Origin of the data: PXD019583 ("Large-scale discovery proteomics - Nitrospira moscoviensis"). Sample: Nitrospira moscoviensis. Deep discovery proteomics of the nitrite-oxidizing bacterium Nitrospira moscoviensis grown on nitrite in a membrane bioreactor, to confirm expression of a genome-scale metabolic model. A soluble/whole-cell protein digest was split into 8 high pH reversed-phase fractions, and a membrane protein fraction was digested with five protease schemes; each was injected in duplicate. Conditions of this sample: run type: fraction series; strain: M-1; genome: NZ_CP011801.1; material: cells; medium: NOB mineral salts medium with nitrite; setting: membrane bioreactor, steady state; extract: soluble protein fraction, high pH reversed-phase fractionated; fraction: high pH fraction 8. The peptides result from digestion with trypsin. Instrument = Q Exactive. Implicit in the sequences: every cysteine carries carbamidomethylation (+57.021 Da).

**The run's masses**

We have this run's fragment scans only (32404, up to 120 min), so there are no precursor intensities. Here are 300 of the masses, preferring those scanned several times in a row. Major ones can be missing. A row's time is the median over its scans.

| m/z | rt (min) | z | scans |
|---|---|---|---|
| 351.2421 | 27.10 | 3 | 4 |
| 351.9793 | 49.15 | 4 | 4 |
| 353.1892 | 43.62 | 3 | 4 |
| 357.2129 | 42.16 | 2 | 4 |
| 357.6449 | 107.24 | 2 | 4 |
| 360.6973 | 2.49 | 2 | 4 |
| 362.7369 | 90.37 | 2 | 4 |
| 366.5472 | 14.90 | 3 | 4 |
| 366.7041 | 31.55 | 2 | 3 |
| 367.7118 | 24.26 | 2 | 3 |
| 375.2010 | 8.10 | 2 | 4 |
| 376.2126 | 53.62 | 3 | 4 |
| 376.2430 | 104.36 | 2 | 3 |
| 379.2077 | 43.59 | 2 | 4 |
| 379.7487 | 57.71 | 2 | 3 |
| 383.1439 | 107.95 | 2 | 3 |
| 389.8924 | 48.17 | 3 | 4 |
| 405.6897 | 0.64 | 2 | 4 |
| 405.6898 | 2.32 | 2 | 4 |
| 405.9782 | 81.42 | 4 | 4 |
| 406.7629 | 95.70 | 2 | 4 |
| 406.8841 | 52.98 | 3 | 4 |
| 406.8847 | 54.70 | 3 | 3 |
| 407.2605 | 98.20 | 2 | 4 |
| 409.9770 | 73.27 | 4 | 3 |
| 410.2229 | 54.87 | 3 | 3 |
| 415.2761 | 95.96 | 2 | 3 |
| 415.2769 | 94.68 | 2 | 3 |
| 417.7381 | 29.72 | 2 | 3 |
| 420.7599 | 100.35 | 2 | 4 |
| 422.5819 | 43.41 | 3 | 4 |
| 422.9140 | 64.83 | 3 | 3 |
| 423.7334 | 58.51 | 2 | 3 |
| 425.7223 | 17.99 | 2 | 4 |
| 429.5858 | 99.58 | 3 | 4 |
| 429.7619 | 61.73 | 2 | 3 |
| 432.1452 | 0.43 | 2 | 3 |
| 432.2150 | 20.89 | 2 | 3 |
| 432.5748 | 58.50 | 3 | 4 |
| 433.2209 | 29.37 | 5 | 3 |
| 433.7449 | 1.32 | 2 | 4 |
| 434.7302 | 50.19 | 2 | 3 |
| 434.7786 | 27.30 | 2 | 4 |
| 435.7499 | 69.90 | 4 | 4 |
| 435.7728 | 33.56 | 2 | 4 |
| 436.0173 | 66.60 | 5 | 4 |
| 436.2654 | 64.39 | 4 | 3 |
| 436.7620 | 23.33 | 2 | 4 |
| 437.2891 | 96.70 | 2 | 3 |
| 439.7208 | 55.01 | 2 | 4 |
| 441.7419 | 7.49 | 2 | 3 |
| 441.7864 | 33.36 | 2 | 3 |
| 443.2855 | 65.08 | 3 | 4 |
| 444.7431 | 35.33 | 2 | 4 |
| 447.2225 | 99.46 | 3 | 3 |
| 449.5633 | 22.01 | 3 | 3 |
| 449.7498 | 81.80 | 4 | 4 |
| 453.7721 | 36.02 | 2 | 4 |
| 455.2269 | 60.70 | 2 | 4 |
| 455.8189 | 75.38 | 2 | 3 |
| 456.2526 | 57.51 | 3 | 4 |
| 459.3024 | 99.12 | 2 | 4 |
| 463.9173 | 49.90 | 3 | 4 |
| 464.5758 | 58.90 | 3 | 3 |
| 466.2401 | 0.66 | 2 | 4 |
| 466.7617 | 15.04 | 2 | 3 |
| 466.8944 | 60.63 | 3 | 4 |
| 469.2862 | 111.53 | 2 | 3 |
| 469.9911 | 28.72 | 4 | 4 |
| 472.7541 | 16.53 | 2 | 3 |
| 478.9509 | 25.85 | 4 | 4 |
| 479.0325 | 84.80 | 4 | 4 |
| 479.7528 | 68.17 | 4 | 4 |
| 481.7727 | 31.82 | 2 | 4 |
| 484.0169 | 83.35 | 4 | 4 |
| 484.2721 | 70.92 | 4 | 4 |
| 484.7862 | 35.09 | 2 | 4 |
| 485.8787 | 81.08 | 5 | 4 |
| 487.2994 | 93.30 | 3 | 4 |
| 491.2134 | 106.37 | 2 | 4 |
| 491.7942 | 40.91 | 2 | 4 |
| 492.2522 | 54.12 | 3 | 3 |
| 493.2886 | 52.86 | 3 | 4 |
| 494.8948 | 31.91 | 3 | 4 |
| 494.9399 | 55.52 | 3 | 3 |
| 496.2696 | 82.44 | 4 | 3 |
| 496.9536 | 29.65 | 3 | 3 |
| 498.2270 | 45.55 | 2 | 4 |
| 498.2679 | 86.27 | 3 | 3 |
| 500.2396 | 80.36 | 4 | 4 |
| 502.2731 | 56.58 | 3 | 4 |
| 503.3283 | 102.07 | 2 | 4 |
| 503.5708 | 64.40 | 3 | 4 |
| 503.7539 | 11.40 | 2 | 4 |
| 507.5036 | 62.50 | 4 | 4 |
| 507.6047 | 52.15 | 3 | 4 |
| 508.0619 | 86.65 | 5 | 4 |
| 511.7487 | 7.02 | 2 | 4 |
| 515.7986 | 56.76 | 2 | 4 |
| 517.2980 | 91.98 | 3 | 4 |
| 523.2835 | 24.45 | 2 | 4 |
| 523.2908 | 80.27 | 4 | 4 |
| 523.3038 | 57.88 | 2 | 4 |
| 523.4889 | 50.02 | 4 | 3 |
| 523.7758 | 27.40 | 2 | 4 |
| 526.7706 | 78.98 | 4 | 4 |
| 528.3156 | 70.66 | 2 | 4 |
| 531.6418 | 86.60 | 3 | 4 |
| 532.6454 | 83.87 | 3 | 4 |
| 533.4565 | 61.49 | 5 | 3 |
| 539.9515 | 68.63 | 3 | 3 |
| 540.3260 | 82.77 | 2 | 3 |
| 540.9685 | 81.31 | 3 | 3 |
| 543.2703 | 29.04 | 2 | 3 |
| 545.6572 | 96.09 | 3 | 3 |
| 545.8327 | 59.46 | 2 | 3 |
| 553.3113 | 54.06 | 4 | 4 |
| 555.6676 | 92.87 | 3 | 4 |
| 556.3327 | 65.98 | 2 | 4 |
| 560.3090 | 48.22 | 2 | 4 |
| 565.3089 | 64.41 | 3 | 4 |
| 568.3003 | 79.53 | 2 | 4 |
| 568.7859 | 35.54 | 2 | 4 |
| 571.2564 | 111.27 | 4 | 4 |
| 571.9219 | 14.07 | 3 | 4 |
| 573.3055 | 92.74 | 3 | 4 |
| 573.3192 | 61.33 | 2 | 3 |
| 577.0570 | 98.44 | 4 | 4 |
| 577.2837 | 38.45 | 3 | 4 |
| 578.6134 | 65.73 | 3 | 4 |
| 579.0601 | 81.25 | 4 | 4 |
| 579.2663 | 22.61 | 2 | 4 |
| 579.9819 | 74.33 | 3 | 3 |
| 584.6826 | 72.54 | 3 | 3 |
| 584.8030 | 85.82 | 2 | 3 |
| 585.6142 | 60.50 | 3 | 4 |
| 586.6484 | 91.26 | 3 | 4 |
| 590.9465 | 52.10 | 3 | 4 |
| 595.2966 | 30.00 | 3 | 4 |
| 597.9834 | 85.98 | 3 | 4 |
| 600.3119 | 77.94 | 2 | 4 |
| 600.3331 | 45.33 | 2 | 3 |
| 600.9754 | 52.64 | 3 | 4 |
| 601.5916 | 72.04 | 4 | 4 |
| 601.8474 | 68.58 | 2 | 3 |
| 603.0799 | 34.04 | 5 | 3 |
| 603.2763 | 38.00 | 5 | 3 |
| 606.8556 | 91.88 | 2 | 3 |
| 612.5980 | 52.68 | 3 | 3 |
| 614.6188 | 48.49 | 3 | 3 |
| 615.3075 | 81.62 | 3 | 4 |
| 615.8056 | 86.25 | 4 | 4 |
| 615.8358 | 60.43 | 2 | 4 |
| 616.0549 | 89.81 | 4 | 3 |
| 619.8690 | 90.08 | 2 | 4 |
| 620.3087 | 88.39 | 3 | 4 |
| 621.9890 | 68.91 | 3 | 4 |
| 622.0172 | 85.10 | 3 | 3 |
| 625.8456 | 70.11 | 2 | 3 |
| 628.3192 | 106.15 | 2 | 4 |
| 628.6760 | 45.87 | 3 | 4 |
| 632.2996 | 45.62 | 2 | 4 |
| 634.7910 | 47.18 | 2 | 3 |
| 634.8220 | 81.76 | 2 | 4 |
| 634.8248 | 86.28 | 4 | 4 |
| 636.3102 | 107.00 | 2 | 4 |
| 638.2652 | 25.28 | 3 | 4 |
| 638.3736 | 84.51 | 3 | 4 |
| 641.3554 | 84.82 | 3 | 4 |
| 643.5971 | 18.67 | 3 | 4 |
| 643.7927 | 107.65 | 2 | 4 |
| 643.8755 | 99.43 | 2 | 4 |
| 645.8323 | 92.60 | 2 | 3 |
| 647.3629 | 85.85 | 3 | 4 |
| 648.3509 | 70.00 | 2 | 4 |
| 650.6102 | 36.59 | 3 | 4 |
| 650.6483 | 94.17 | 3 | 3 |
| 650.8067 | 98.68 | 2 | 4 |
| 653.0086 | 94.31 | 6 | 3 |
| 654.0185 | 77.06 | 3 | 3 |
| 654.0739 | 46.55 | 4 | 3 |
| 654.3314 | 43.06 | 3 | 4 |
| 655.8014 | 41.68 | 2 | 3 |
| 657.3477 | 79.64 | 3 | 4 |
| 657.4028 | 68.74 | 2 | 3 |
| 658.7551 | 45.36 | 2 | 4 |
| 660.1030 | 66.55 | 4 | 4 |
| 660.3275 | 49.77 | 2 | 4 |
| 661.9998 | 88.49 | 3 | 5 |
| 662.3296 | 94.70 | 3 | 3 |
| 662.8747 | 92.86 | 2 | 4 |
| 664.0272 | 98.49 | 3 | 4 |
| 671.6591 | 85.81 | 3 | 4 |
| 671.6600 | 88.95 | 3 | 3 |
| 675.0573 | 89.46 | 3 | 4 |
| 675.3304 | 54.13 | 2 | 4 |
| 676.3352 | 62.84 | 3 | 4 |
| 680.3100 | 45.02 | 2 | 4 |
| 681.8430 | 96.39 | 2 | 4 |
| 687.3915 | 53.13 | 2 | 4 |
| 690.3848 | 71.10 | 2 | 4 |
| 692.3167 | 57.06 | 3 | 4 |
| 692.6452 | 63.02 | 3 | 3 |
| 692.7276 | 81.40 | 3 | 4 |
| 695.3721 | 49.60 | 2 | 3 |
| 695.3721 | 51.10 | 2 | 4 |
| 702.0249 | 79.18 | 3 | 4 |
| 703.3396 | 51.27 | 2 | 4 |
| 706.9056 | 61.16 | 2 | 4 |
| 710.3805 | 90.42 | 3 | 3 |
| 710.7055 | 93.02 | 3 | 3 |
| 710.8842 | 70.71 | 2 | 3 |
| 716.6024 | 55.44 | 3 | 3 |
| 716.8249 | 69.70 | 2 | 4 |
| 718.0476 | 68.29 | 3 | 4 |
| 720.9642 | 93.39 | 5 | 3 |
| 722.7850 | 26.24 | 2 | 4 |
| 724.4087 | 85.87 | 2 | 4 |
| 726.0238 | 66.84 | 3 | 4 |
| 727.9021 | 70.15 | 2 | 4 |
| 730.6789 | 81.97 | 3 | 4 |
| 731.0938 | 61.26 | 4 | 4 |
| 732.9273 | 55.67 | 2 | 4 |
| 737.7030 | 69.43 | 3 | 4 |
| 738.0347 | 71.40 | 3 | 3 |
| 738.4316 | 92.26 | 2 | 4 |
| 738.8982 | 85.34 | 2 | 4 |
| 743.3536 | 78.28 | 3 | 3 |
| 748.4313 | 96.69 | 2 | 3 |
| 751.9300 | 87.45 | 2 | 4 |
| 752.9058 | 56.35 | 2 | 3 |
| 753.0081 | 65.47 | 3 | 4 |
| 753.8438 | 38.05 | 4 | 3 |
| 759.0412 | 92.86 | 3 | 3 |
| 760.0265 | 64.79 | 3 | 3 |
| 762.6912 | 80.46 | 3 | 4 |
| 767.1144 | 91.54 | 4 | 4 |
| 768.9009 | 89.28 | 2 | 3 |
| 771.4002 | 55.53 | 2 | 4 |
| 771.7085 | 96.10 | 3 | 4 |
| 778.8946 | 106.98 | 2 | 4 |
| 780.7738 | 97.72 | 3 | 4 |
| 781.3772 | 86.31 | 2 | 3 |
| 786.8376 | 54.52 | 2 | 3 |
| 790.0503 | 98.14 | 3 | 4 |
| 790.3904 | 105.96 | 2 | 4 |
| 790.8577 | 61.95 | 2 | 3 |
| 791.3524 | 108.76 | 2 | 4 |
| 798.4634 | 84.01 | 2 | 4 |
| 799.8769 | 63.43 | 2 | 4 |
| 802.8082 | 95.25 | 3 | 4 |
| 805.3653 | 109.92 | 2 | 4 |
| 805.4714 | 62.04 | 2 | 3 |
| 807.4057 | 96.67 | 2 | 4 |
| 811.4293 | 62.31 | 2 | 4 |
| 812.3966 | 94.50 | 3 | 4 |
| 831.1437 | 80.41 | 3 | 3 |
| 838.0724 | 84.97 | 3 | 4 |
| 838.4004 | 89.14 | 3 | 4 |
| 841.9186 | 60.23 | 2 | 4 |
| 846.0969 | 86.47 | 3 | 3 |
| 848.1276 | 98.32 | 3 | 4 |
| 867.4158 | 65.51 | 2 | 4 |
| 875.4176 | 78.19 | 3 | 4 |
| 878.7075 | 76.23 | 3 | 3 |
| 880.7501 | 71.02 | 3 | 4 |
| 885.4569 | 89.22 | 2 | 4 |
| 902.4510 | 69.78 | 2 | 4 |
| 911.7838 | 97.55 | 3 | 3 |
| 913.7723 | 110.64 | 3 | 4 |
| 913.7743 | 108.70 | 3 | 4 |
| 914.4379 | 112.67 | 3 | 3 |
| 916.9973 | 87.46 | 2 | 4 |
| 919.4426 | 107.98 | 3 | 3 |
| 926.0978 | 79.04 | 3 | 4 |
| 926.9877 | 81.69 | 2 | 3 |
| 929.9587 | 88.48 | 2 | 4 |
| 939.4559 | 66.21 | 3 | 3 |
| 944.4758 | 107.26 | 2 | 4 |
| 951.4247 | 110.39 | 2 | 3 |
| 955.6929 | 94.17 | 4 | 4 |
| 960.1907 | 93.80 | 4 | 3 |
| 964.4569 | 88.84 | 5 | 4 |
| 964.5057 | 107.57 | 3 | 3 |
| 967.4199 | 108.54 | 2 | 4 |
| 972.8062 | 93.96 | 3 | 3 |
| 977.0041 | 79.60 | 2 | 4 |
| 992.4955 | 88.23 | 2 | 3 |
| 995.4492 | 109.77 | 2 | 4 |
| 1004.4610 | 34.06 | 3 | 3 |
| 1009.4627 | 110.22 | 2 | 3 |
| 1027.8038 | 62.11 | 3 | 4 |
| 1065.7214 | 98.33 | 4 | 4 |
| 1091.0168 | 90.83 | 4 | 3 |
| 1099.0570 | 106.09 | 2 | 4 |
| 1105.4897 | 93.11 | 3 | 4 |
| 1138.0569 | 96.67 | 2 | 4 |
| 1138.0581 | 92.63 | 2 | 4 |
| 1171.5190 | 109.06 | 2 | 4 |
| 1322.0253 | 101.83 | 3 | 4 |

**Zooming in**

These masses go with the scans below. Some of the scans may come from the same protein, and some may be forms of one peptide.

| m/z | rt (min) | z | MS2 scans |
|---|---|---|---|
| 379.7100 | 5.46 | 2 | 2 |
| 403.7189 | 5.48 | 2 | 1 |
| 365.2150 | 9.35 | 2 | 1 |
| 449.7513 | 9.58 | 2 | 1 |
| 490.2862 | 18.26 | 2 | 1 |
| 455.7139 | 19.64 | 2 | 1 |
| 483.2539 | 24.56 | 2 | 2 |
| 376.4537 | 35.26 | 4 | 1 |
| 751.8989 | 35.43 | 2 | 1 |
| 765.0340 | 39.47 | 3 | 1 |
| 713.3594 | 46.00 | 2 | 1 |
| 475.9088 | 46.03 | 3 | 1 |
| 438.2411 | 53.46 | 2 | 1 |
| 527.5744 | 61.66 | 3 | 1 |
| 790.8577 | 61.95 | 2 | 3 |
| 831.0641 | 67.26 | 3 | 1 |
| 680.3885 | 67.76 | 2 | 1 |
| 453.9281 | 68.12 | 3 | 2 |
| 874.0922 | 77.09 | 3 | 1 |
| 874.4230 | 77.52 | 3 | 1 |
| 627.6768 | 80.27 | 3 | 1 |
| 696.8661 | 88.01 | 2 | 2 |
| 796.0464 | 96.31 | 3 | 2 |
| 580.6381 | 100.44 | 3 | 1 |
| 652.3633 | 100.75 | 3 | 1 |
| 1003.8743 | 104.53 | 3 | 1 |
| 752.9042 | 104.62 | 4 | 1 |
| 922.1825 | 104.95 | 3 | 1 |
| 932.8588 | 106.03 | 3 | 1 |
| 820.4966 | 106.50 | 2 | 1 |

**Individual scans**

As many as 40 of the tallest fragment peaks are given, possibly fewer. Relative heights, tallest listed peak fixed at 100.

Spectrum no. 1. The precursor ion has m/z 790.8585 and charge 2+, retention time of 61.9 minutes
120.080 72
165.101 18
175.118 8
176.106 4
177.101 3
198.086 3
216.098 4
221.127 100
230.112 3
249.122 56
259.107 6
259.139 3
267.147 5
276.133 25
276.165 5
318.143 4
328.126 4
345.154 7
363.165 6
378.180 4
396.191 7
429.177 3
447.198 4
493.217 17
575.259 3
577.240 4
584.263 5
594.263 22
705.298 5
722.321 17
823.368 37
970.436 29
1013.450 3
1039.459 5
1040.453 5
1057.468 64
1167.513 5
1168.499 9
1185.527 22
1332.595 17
Call: TFFQSFTQTGCTR
Confidence: near certain
Competing matches: none found
Peak assignments: 175.118 -> y1, 276.165 -> y2, 493.217 -> y4, 594.263 -> y5, 722.321 -> y6, 823.368 -> y7, 970.436 -> y8, 1057.468 -> y9, 1185.527 -> y10, 1332.595 -> y11, 249.122 -> b2, 396.191 -> b3, 259.139 -> y2-NH3, 577.240 -> y5-NH3, 705.298 -> y6-NH3, 1039.459 -> y9-H2O, 1167.513 -> y10-H2O, 1168.499 -> y10-NH3, 584.263 -> y10-H2O²⁺, 378.180 -> b3-H2O, 221.127 -> a2, 198.086 -> internal QS-H2O, 216.098 -> internal QS, 230.112 -> internal TQ, 276.133 -> internal FQ, 345.154 -> internal FQS-H2O, 363.165 -> internal FQS, 120.080 -> imm F, 1040.453 -> y9-H2O+i

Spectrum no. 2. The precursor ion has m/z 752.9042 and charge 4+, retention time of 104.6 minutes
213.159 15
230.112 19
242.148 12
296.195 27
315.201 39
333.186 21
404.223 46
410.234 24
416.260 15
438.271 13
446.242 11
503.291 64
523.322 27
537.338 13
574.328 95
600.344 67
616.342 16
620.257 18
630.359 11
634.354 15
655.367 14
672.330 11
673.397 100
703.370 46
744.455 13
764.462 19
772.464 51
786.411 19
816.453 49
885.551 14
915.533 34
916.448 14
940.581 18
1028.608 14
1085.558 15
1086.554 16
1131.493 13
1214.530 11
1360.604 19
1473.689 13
Call: AGLPVVNIPGCPAHPDWITQIVVAVATGR
Confidence: very likely
Competing matches: none found
Peak assignments: 333.186 -> y3, 404.223 -> y4, 503.291 -> y5, 574.328 -> y6, 673.397 -> y7, 772.464 -> y8, 885.551 -> y9, 242.148 -> b3, 438.271 -> b5, 537.338 -> b6, 764.462 -> b8, 634.354 -> b7-NH3, 213.159 -> internal IV, 230.112 -> internal TQ, 296.195 -> internal PVV, 410.234 -> internal PVVN, 523.322 -> internal PVVNI, 620.257 -> internal PGCPAH

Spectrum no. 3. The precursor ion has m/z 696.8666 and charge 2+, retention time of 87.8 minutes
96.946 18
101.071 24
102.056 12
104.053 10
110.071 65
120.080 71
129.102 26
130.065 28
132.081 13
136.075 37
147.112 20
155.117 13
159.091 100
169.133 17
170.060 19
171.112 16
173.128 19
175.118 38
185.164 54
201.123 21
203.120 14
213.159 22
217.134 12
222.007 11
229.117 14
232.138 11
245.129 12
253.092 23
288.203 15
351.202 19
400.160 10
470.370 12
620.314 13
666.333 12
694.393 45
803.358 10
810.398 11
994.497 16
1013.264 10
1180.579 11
Call: VLWGQDPFVGFK
Confidence: very likely
Competing matches: none found
Peak assignments: 147.112 -> y1, 351.202 -> y3, 694.393 -> y6, 994.497 -> y9, 1180.579 -> y10, 213.159 -> b2, 129.102 -> y1-H2O, 185.164 -> a2, 101.071 -> imm Q, 120.080 -> imm F, 159.091 -> imm W

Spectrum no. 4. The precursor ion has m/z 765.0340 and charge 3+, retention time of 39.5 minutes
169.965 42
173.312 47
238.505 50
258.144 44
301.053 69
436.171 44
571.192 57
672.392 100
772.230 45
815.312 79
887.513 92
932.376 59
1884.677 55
Call: ESGCHYVVNCTVSKPSLVEK
Confidence: toss-up
Competing matches: none found
Peak assignments: 672.392 -> y6, 887.513 -> y8, 571.192 -> b5, 932.376 -> b8, 258.144 -> y2-H2O, 815.312 -> b7-H2O

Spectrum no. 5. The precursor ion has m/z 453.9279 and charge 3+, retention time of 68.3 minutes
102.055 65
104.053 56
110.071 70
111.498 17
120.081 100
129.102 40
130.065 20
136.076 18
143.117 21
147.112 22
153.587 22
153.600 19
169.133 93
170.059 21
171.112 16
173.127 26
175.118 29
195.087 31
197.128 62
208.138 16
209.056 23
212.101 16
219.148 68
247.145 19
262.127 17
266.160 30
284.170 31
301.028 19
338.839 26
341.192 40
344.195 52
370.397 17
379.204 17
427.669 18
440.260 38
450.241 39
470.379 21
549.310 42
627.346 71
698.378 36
Call: RLIEDAIVAFGR
Confidence: near certain
Competing matches: none found
Peak assignments: 175.118 -> y1, 379.204 -> y3, 450.241 -> y4, 549.310 -> y5, 627.346 -> b5, 698.378 -> b6, 102.055 -> imm E, 120.081 -> imm F

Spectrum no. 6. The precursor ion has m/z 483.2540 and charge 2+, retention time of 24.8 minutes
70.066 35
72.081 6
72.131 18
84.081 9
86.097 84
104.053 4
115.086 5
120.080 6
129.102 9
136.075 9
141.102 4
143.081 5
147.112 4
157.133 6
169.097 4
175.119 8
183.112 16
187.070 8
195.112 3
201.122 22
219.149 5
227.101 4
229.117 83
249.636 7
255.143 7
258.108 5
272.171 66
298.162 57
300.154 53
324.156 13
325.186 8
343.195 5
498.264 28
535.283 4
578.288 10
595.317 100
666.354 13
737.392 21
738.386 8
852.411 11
Call: LDAAPPEPR
Confidence: very likely
Competing matches: none found
Peak assignments: 175.119 -> y1, 272.171 -> y2, 498.264 -> y4, 249.636 -> y4²⁺, 595.317 -> y5, 298.162 -> y5²⁺, 666.354 -> y6, 737.392 -> y7, 852.411 -> y8, 229.117 -> b2, 300.154 -> b3, 255.143 -> y2-NH3, 578.288 -> y5-NH3, 201.122 -> a2, 115.086 -> internal AA-CO, 141.102 -> internal AP-CO, 143.081 -> internal AA, 169.097 -> internal AP, 187.070 -> internal DA, 195.112 -> internal PP, 227.101 -> internal PE, 258.108 -> internal DAA, 324.156 -> internal PPE, 70.066 -> imm P, 86.097 -> imm L/I

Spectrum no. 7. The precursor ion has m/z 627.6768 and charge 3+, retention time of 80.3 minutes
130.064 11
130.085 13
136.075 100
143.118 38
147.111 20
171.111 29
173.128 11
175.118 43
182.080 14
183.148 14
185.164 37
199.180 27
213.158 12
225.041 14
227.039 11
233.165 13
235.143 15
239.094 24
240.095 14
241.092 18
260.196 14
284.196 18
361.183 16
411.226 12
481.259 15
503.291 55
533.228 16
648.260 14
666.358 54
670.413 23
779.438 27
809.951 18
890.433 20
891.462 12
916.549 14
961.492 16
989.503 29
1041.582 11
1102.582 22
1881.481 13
Call: VYGDRLEGVLLYGSAIR
Confidence: very likely
Competing matches: none found
Peak assignments: 175.118 -> y1, 503.291 -> y5, 666.358 -> y6, 779.438 -> y7, 809.951 -> y15²⁺, 890.433 -> b8, 989.503 -> b9, 1102.582 -> b10, 235.143 -> a2, 185.164 -> internal VL-CO, 213.158 -> internal VL, 136.075 -> imm Y

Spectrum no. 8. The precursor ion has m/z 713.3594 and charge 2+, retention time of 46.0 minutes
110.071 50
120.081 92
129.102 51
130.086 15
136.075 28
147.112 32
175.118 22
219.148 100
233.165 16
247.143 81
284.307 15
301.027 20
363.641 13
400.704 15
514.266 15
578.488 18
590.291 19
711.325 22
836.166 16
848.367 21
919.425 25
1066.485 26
Call: FVIFAHNATYDK
Confidence: very likely
Competing matches: none found
Peak assignments: 147.112 -> y1, 711.325 -> y6, 919.425 -> y8, 1066.485 -> y9, 590.291 -> y10²⁺, 247.143 -> b2, 129.102 -> y1-H2O, 130.086 -> y1-NH3, 219.148 -> a2, 110.071 -> imm H, 120.081 -> imm F, 136.075 -> imm Y

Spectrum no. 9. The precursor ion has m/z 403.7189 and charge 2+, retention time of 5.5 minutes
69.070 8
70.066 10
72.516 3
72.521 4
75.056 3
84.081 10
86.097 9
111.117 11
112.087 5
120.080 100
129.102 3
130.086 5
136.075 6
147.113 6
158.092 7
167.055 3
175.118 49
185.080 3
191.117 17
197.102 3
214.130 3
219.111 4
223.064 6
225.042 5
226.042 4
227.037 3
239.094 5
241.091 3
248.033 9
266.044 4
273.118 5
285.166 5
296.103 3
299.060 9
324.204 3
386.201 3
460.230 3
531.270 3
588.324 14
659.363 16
Call: FAGRPMK
Confidence: very likely
Competing matches: none found
Peak assignments: 147.113 -> y1, 588.324 -> y5, 659.363 -> y6, 219.111 -> b2, 129.102 -> y1-H2O, 130.086 -> y1-NH3, 191.117 -> a2, 214.130 -> internal GR, 285.166 -> internal AGR, 70.066 -> imm P, 84.081 -> imm K-NH3, 112.087 -> imm R-NH3, 120.080 -> imm F

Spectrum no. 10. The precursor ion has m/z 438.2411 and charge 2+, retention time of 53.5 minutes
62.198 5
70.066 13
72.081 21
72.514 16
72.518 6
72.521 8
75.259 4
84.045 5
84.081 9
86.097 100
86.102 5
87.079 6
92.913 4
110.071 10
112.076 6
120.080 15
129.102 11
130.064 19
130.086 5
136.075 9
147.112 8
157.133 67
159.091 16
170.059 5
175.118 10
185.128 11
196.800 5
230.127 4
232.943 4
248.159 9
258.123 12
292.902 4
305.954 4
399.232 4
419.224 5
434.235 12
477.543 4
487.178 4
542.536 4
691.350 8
Call: AIAWWTK
Confidence: near certain
Competing matches: none found
Peak assignments: 147.112 -> y1, 248.159 -> y2, 434.235 -> y3, 691.350 -> y5, 185.128 -> b2, 129.102 -> y1-H2O, 130.086 -> y1-NH3, 157.133 -> a2, 230.127 -> internal AW-CO, 258.123 -> internal AW, 84.081 -> imm K-NH3, 86.097 -> imm L/I, 159.091 -> imm W

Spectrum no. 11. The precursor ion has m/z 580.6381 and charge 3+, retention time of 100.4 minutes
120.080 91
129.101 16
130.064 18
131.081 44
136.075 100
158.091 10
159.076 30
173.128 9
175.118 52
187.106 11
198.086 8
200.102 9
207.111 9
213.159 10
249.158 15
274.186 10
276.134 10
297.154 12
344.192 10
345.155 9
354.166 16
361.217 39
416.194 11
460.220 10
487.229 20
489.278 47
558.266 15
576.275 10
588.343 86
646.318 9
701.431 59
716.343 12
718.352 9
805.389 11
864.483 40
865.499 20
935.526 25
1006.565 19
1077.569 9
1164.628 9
Call: SAFGAAASAAAYLVQSVR
Confidence: near certain
Competing matches: none found
Peak assignments: 175.118 -> y1, 274.186 -> y2, 361.217 -> y3, 489.278 -> y4, 588.343 -> y5, 701.431 -> y6, 864.483 -> y7, 935.526 -> y8, 1006.565 -> y9, 1164.628 -> y11, 159.076 -> b2, 576.275 -> b7, 158.091 -> y1-NH3, 344.192 -> y3-NH3, 345.155 -> b4-H2O, 416.194 -> b5-H2O, 487.229 -> b6-H2O, 558.266 -> b7-H2O, 131.081 -> a2, 187.106 -> internal SV, 200.102 -> internal GAA, 213.159 -> internal LV, 276.134 -> internal AFG, 120.080 -> imm F, 136.075 -> imm Y

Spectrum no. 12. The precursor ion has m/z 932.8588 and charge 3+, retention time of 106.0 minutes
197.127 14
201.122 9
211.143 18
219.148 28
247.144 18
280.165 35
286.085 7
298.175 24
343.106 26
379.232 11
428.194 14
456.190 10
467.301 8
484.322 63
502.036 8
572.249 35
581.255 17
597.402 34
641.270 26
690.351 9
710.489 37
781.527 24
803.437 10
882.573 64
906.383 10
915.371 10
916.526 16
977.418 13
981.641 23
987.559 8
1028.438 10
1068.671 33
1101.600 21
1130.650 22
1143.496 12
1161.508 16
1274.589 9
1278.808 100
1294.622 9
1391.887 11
Call: FVEGGGTEEATTILLPLSVTALLPVLR
Confidence: very likely
Competing matches: none found
Peak assignments: 484.322 -> y4, 597.402 -> y5, 710.489 -> y6, 781.527 -> y7, 882.573 -> y8, 981.641 -> y9, 1068.671 -> y10, 1278.808 -> y12, 1391.887 -> y13, 247.144 -> b2, 906.383 -> b9, 977.418 -> b10, 1161.508 -> b12-H2O, 1274.589 -> b13-H2O, 219.148 -> a2, 197.127 -> internal PV, 201.122 -> internal LS, 211.143 -> internal LP, 280.165 -> internal PLS-H2O, 298.175 -> internal PLS

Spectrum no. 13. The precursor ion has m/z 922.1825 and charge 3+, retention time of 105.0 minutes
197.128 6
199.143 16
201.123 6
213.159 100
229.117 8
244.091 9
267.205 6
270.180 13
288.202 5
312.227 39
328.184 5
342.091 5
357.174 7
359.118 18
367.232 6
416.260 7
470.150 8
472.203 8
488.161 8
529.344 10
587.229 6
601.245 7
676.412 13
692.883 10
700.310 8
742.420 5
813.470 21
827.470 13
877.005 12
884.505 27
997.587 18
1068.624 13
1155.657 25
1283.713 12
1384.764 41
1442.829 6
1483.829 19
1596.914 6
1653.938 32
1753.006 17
Call: LVVVEDDQIVGLVTQSAIAHFLQLR selected as M+1
Confidence: near certain
Competing matches: none found
Peak assignments: 288.202 -> y2, 416.260 -> y3, 529.344 -> y4, 676.412 -> y5, 813.470 -> y6, 884.505 -> y7, 997.587 -> y8, 1068.624 -> y9, 1155.657 -> y10, 1283.713 -> y11, 1384.764 -> y12, 692.883 -> y12²⁺, 1483.829 -> y13, 742.420 -> y13²⁺, 1596.914 -> y14, 1653.938 -> y15, 827.470 -> y15²⁺, 1753.006 -> y16, 877.005 -> y16²⁺, 213.159 -> b2, 312.227 -> b3, 199.143 -> internal VV, 201.123 -> internal VT, 229.117 -> internal VE, 244.091 -> internal DQ, 270.180 -> internal IVG, 328.184 -> internal VVE, 357.174 -> internal DQI, 359.118 -> internal DDQ, 472.203 -> internal DDQI, 488.161 -> internal EDDQ

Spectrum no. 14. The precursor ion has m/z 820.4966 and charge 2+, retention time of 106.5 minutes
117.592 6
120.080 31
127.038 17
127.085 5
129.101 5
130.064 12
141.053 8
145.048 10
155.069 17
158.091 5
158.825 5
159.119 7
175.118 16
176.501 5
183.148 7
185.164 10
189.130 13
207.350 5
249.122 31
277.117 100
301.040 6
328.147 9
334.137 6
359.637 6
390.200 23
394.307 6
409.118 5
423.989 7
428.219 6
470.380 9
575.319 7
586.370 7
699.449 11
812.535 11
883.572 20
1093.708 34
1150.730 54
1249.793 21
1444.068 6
Call: FEIVGPLALLNLLAR selected as M+1
Confidence: near certain
Competing matches: none found
Peak assignments: 175.118 -> y1, 586.370 -> y5, 699.449 -> y6, 812.535 -> y7, 883.572 -> y8, 1093.708 -> y10, 1150.730 -> y11, 1249.793 -> y12, 277.117 -> b2, 390.200 -> b3, 158.091 -> y1-NH3, 249.122 -> a2, 120.080 -> imm F

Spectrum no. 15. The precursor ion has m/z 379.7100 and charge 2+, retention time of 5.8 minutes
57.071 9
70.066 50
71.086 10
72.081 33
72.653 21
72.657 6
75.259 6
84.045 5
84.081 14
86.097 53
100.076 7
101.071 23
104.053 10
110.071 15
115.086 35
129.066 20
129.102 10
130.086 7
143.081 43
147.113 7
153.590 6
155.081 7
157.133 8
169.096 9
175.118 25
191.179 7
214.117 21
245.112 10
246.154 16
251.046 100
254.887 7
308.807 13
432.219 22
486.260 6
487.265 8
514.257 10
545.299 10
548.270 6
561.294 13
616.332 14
Call: AAALGEAR
Confidence: near certain
Competing matches: none found
Peak assignments: 175.118 -> y1, 246.154 -> y2, 432.219 -> y4, 545.299 -> y5, 616.332 -> y6, 143.081 -> b2, 214.117 -> b3, 115.086 -> a2, 84.045 -> imm E-H2O, 86.097 -> imm L/I

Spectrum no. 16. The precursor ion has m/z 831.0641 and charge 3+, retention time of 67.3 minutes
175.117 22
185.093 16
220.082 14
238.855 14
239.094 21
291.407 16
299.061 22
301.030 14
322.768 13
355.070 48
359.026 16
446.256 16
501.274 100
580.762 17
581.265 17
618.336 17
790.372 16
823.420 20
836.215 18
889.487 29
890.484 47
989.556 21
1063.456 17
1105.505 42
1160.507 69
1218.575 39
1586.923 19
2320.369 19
Call: AHPAIQWEGDLIPSGESSDPAASR
Confidence: very likely
Competing matches: none found
Peak assignments: 175.117 -> y1, 501.274 -> y5, 790.372 -> y8, 1063.456 -> y11, 1160.507 -> y12, 580.762 -> y12²⁺, 618.336 -> b6, 1105.505 -> b10, 1218.575 -> b11, 581.265 -> y12²⁺+i

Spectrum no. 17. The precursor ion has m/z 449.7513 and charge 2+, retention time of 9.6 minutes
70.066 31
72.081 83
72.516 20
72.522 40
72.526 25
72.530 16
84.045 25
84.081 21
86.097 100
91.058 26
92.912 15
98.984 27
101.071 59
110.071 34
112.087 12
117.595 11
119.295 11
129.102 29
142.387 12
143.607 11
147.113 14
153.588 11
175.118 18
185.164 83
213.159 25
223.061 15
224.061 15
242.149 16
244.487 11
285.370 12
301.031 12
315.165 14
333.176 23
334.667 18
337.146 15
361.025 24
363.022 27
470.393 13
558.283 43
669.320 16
Call: VLQPQEGK
Confidence: very likely
Competing matches: none found
Peak assignments: 147.113 -> y1, 333.176 -> y3, 558.283 -> y5, 213.159 -> b2, 129.102 -> y1-H2O, 315.165 -> y3-H2O, 669.320 -> y6-NH3, 334.667 -> y6-H2O²⁺, 185.164 -> a2, 242.149 -> internal LQ, 70.066 -> imm P, 72.081 -> imm V, 84.045 -> imm E-H2O, 84.081 -> imm K-NH3, 86.097 -> imm L/I, 101.071 -> imm Q

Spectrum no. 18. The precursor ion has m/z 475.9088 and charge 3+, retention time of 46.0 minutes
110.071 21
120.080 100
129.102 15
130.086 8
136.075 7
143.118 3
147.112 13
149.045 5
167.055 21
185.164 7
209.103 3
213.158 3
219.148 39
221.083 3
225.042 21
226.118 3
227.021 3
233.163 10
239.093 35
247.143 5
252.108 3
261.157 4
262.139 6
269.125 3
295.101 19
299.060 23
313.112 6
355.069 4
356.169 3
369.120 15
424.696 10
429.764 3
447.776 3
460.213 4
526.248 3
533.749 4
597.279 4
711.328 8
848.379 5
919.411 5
The same neutral mass as scan 8, in a different charge state and at about the same time. Shared peaks include scan 8's b2, y1, y6 and y8.
Call: FVIFAHNATYDK
Confidence: near certain
Competing matches: none found
Peak assignments: 147.112 -> y1, 262.139 -> y2, 526.248 -> y4, 597.279 -> y5, 711.328 -> y6, 356.169 -> y6²⁺, 848.379 -> y7, 424.696 -> y7²⁺, 919.411 -> y8, 460.213 -> y8²⁺, 533.749 -> y9²⁺, 247.143 -> b2, 129.102 -> y1-H2O, 130.086 -> y1-NH3, 219.148 -> a2, 185.164 -> internal VI-CO, 209.103 -> internal AH, 213.158 -> internal VI, 233.163 -> internal IF-CO, 252.108 -> internal HN, 261.157 -> internal IF, 110.071 -> imm H, 120.080 -> imm F, 136.075 -> imm Y

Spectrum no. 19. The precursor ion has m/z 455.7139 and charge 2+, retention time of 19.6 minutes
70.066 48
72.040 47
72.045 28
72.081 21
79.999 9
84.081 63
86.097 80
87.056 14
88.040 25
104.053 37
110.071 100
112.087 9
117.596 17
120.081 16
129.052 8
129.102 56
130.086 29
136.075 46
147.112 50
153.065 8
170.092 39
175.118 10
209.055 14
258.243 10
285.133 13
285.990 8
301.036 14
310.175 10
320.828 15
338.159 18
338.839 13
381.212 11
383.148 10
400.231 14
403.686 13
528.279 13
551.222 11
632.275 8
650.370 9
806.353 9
Call: NMHFAYK
Confidence: near certain
Competing matches: none found
Peak assignments: 147.112 -> y1, 310.175 -> y2, 381.212 -> y3, 528.279 -> y4, 383.148 -> b3, 129.102 -> y1-H2O, 130.086 -> y1-NH3, 87.056 -> a1, 84.081 -> imm K-NH3, 104.053 -> imm M, 110.071 -> imm H, 120.081 -> imm F, 136.075 -> imm Y

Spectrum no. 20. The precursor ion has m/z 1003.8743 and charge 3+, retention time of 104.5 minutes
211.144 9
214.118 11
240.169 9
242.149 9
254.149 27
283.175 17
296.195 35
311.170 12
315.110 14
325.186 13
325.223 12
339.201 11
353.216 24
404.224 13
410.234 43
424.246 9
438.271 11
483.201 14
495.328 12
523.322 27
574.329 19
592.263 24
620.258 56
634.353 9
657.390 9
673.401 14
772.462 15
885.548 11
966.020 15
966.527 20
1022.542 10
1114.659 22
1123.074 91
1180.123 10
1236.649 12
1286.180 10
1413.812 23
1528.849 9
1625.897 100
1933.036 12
Call: AGLPVVNIPGCPAHPDWITQIVVAVATGR selected as M+1
Confidence: near certain
Competing matches: none found
Peak assignments: 404.224 -> y4, 574.329 -> y6, 673.401 -> y7, 772.462 -> y8, 885.548 -> y9, 1114.659 -> y11, 1413.812 -> y13, 1528.849 -> y14, 1625.897 -> y15, 966.020 -> y18²⁺, 1123.074 -> y21²⁺, 1236.649 -> y23²⁺, 1286.180 -> y24²⁺, 242.149 -> b3, 339.201 -> b4, 438.271 -> b5, 634.353 -> b7-NH3, 211.144 -> internal LP, 214.118 -> internal VN, 296.195 -> internal PVV, 315.110 -> internal PGC, 325.186 -> internal NIP, 483.201 -> internal PGCPA, 523.322 -> internal PVVNI, 620.258 -> internal PGCPAH, 966.527 -> y18²⁺+i

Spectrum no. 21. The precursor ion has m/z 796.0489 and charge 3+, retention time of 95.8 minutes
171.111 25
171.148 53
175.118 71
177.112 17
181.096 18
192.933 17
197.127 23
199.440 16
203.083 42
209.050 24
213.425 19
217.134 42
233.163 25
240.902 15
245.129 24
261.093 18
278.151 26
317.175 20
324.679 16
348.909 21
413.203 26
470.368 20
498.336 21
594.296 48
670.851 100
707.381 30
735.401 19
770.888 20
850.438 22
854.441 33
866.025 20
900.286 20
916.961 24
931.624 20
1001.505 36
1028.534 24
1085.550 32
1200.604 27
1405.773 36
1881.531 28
Call: LMEEAAEGGVAQAQFFIGQAYR
Confidence: very likely
Competing matches: none found
Peak assignments: 175.118 -> y1, 594.296 -> y5, 707.381 -> y6, 854.441 -> y7, 1001.505 -> y8, 1200.604 -> y10, 245.129 -> b2, 217.134 -> a2

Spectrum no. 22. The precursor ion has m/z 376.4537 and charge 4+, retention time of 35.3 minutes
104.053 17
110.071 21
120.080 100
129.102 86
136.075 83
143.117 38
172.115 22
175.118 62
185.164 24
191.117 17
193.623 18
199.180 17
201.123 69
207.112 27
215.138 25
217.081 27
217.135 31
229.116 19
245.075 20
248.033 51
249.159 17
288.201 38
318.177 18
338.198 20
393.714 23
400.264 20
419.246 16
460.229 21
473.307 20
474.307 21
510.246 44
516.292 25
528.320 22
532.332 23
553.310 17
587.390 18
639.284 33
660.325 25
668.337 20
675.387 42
Call: GKDIGLDEFQRPK
Confidence: very likely
Competing matches: none found
Peak assignments: 400.264 -> y3, 528.320 -> y4, 675.387 -> y5, 338.198 -> y5²⁺, 460.229 -> y7²⁺, 129.102 -> y1-H2O, 393.714 -> y6-H2O²⁺, 120.080 -> imm F

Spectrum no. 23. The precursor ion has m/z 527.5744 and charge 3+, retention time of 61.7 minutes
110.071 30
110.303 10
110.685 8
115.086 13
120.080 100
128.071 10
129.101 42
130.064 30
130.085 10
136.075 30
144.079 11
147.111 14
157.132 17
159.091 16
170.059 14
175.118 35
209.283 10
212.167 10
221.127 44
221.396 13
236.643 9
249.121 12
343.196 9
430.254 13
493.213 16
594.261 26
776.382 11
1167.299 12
Same neutral mass as scan 1, in a different charge state and at about the same time. The peaks in common include scan 1's b2, y1, y4 and y5.
Call: TFFQSFTQTGCTR
Confidence: very likely
Competing matches: none found
Peak assignments: 175.118 -> y1, 493.213 -> y4, 594.261 -> y5, 249.121 -> b2, 221.127 -> a2, 120.080 -> imm F

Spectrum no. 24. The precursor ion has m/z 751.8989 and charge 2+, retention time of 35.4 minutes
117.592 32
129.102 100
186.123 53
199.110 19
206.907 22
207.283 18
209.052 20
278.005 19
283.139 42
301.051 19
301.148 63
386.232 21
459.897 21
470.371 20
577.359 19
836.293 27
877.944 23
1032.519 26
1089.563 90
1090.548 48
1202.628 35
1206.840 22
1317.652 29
Call: GKDIGLDEFQRPK
Confidence: very likely
Competing matches: none found
Peak assignments: 1089.563 -> y9, 186.123 -> b2, 301.148 -> b3, 129.102 -> y1-H2O, 283.139 -> b3-H2O

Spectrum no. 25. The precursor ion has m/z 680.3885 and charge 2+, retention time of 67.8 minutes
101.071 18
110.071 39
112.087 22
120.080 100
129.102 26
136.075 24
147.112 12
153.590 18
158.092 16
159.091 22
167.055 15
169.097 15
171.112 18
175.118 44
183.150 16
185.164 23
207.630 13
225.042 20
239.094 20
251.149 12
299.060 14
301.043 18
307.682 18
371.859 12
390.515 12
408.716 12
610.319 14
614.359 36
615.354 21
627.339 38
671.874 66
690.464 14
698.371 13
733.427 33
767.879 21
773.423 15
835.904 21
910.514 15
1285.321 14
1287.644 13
Same neutral mass as scan 5, in a different charge state. Shared peaks include that scan's b5, b6 and y1.
Call: RLIEDAIVAFGR
Confidence: very likely
Competing matches: none found
Peak assignments: 175.118 -> y1, 733.427 -> y7, 627.339 -> b5, 698.371 -> b6, 158.092 -> y1-NH3, 610.319 -> b5-NH3, 671.874 -> p-NH3²⁺, 112.087 -> imm R-NH3, 120.080 -> imm F

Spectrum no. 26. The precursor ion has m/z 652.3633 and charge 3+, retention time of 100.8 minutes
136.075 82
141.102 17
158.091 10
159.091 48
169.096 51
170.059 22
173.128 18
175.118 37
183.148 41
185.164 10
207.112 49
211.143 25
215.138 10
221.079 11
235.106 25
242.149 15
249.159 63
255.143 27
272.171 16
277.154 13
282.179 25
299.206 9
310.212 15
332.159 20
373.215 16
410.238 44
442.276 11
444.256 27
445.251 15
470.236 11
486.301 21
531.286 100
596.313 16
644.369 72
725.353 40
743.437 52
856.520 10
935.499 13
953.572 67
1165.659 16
Call: YLPALQWEPIVLSATPR selected as M+1
Confidence: near certain
Competing matches: none found
Peak assignments: 175.118 -> y1, 272.171 -> y2, 373.215 -> y3, 444.256 -> y4, 531.286 -> y5, 644.369 -> y6, 743.437 -> y7, 856.520 -> y8, 953.572 -> y9, 277.154 -> b2, 158.091 -> y1-NH3, 255.143 -> y2-NH3, 249.159 -> a2, 141.102 -> internal PA-CO, 169.096 -> internal PA, 183.148 -> internal LP-CO, 211.143 -> internal LP, 242.149 -> internal LQ, 282.179 -> internal LPA, 310.212 -> internal PIV, 410.238 -> internal PALQ, 596.313 -> internal PALQW, 725.353 -> internal PALQWE, 136.075 -> imm Y, 159.091 -> imm W

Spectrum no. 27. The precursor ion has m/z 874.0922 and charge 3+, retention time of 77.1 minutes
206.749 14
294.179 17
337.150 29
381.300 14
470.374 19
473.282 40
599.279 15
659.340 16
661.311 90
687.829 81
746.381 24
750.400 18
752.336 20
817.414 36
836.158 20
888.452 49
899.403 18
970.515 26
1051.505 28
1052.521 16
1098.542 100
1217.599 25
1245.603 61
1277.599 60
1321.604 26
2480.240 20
Call: LADGRIDELDFPPEYAASADQVAR selected as M+1
Confidence: very likely
Competing matches: none found
Peak assignments: 473.282 -> y4, 659.340 -> y6, 746.381 -> y7, 817.414 -> y8, 888.452 -> y9, 1051.505 -> y10, 1277.599 -> y12, 687.829 -> y13²⁺, 1098.542 -> b10, 1245.603 -> b11

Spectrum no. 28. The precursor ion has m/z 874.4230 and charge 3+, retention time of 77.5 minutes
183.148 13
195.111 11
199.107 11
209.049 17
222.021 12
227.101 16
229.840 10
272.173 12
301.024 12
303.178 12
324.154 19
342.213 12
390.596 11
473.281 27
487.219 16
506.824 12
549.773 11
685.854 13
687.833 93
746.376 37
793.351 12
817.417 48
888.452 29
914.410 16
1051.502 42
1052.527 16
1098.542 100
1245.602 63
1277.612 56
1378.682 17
Call: LADGRIDELDFPPEYAASADQVAR selected as M+2
Confidence: very likely
Competing matches: none found
Peak assignments: 473.281 -> y4, 746.376 -> y7, 817.417 -> y8, 888.452 -> y9, 1051.502 -> y10, 1277.612 -> y12, 687.833 -> y13²⁺, 1098.542 -> b10, 549.773 -> b10²⁺, 1245.602 -> b11, 195.111 -> internal PP, 199.107 -> internal PE-CO, 227.101 -> internal PE, 324.154 -> internal PPE, 487.219 -> internal PPEY

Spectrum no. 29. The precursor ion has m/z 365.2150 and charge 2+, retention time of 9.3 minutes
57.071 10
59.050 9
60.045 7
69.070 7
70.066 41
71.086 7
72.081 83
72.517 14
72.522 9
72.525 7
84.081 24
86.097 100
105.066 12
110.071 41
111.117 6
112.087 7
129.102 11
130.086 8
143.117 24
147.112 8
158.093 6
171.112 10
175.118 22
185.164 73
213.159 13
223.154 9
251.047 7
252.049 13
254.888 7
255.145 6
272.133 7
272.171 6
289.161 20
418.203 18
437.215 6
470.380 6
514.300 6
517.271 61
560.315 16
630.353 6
Call: VIVEGGR
Confidence: near certain
Competing matches: none found
Peak assignments: 175.118 -> y1, 289.161 -> y3, 418.203 -> y4, 517.271 -> y5, 630.353 -> y6, 213.159 -> b2, 158.093 -> y1-NH3, 272.133 -> y3-NH3, 185.164 -> a2, 72.081 -> imm V, 86.097 -> imm L/I, 112.087 -> imm R-NH3

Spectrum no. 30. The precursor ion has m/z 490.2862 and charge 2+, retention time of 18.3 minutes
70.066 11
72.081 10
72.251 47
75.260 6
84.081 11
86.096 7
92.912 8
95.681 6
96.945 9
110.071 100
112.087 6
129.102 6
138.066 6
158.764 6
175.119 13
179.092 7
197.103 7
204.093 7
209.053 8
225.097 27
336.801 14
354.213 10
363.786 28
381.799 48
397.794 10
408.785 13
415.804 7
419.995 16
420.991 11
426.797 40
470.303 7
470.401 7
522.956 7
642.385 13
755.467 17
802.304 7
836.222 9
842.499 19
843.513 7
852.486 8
Call: HSLATVPVR
Confidence: near certain
Competing matches: none found
Peak assignments: 175.119 -> y1, 470.303 -> y4, 642.385 -> y6, 755.467 -> y7, 842.499 -> y8, 225.097 -> b2, 354.213 -> y3-NH3, 197.103 -> a2, 70.066 -> imm P, 72.081 -> imm V, 86.096 -> imm L/I, 110.071 -> imm H, 112.087 -> imm R-NH3

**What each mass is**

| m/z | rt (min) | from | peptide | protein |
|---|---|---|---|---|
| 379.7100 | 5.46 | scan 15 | AAALGEAR | Uncharacterized protein (A0A0K2G8E1) |
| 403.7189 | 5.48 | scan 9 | FAGRPMK | hupS |
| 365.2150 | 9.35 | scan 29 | VIVEGGR | Putative oxidoreductase (A0A0K2G7A5) |
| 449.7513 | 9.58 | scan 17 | VLQPQEGK | hmuV |
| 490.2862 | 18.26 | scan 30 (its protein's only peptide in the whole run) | HSLATVPVR | Zinc metalloprotease (A0A0K2G7N7) (rests on one peptide) |
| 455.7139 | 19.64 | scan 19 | NMHFAYK | hupS |
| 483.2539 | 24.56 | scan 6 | LDAAPPEPR | - |
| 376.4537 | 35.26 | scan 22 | GKDIGLDEFQRPK | hupS |
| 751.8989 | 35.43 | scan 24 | GKDIGLDEFQRPK | hupS |
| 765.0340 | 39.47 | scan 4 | ESGCHYVVNCTVSKPSLVEK (uncertain) | porB, if the peptide is right |
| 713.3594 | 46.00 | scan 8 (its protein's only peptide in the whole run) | FVIFAHNATYDK | Peroxiredoxin (A0A0K2GIX0) (rests on one peptide) |
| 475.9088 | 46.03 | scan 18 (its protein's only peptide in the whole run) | FVIFAHNATYDK | Peroxiredoxin (A0A0K2GIX0) (rests on one peptide) |
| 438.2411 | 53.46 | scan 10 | AIAWWTK | Uncharacterized protein (A0A0K2G8E1) |
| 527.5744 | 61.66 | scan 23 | TFFQSFTQTGCTR | hupS |
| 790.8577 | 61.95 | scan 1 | TFFQSFTQTGCTR | hupS |
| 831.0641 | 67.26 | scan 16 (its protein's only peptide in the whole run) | AHPAIQWEGDLIPSGESSDPAASR | Uncharacterized protein (A0A0K2G7F0) (rests on one peptide) |
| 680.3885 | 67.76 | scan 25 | RLIEDAIVAFGR | Putative oxidoreductase (A0A0K2G7A5) |
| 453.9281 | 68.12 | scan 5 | RLIEDAIVAFGR | Putative oxidoreductase (A0A0K2G7A5) |
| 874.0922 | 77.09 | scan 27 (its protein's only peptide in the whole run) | LADGRIDELDFPPEYAASADQVAR selected as M+1 | Peroxiredoxin (A0A0K2GIX0) (rests on one peptide) |
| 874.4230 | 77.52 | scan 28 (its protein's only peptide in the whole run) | LADGRIDELDFPPEYAASADQVAR selected as M+2 | Peroxiredoxin (A0A0K2GIX0) (rests on one peptide) |
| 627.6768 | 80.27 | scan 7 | VYGDRLEGVLLYGSAIR | Polymerase nucleotidyl transferase domain-containing protein (A0A0K2GDX5) |
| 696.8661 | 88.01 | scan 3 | VLWGQDPFVGFK | Polymerase nucleotidyl transferase domain-containing protein (A0A0K2GDX5) |
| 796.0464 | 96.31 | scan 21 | LMEEAAEGGVAQAQFFIGQAYR | Uncharacterized protein (A0A0K2G8E1) |
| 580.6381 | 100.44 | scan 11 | SAFGAAASAAAYLVQSVR | hmuV |
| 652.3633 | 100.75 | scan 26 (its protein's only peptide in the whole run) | YLPALQWEPIVLSATPR selected as M+1 | Uncharacterized protein (A0A0K2GFN5) (rests on one peptide) |
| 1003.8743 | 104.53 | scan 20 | AGLPVVNIPGCPAHPDWITQIVVAVATGR selected as M+1 | hupS |
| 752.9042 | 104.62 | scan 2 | AGLPVVNIPGCPAHPDWITQIVVAVATGR | hupS |
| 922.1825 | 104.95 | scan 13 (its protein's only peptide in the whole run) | LVVVEDDQIVGLVTQSAIAHFLQLR selected as M+1 | Zinc metalloprotease (A0A0K2G7N7) (rests on one peptide) |
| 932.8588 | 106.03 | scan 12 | FVEGGGTEEATTILLPLSVTALLPVLR | Polymerase nucleotidyl transferase domain-containing protein (A0A0K2GDX5) |
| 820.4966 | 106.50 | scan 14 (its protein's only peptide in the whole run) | FEIVGPLALLNLLAR selected as M+1 | Uncharacterized protein (A0A0K2G6Z1) (rests on one peptide) |

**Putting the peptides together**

- Scans 1, 2, 9, 19, 20, 22, 23 and 24: 5 peptides of Putative NiFe hydrogenase small subunit (hupS, A0A088NA13). These scans cover residues 88-94 and 151-212 of its 320 residues.
- Scans 3, 7 and 12: 3 peptides of Polymerase nucleotidyl transferase domain-containing protein (NITMOv2_2392, A0A0K2GDX5). These scans cover residues 29-45, 115-126 and 151-177 of its 253 residues.
- Scans 5, 25 and 29: 2 peptides of Putative oxidoreductase (NITMOv2_0018, A0A0K2G7A5). These scans cover residues 73-84 and 129-135 of its 243 residues.
- Scans 8, 18, 27 and 28: 2 peptides of Peroxiredoxin (NITMOv2_4512, A0A0K2GIX0). These scans cover residues 6-17 and 47-70 of its 138 residues.
- Scans 10, 15 and 21: 3 peptides of Uncharacterized protein (NITMOv2_0793, A0A0K2G8E1). These scans cover residues 206-227 and 239-253 of its 414 residues.
- Scans 11 and 17: 2 peptides of Hemin import ATP-binding protein HmuV (hmuV, A0A0K2GBK2). These scans cover residues 17-34 and 82-89 of its 296 residues.
- Scans 13 and 30: 2 peptides of Zinc metalloprotease (NITMOv2_0527, A0A0K2G7N7). These scans cover residues 253-261 and 357-381 of its 385 residues.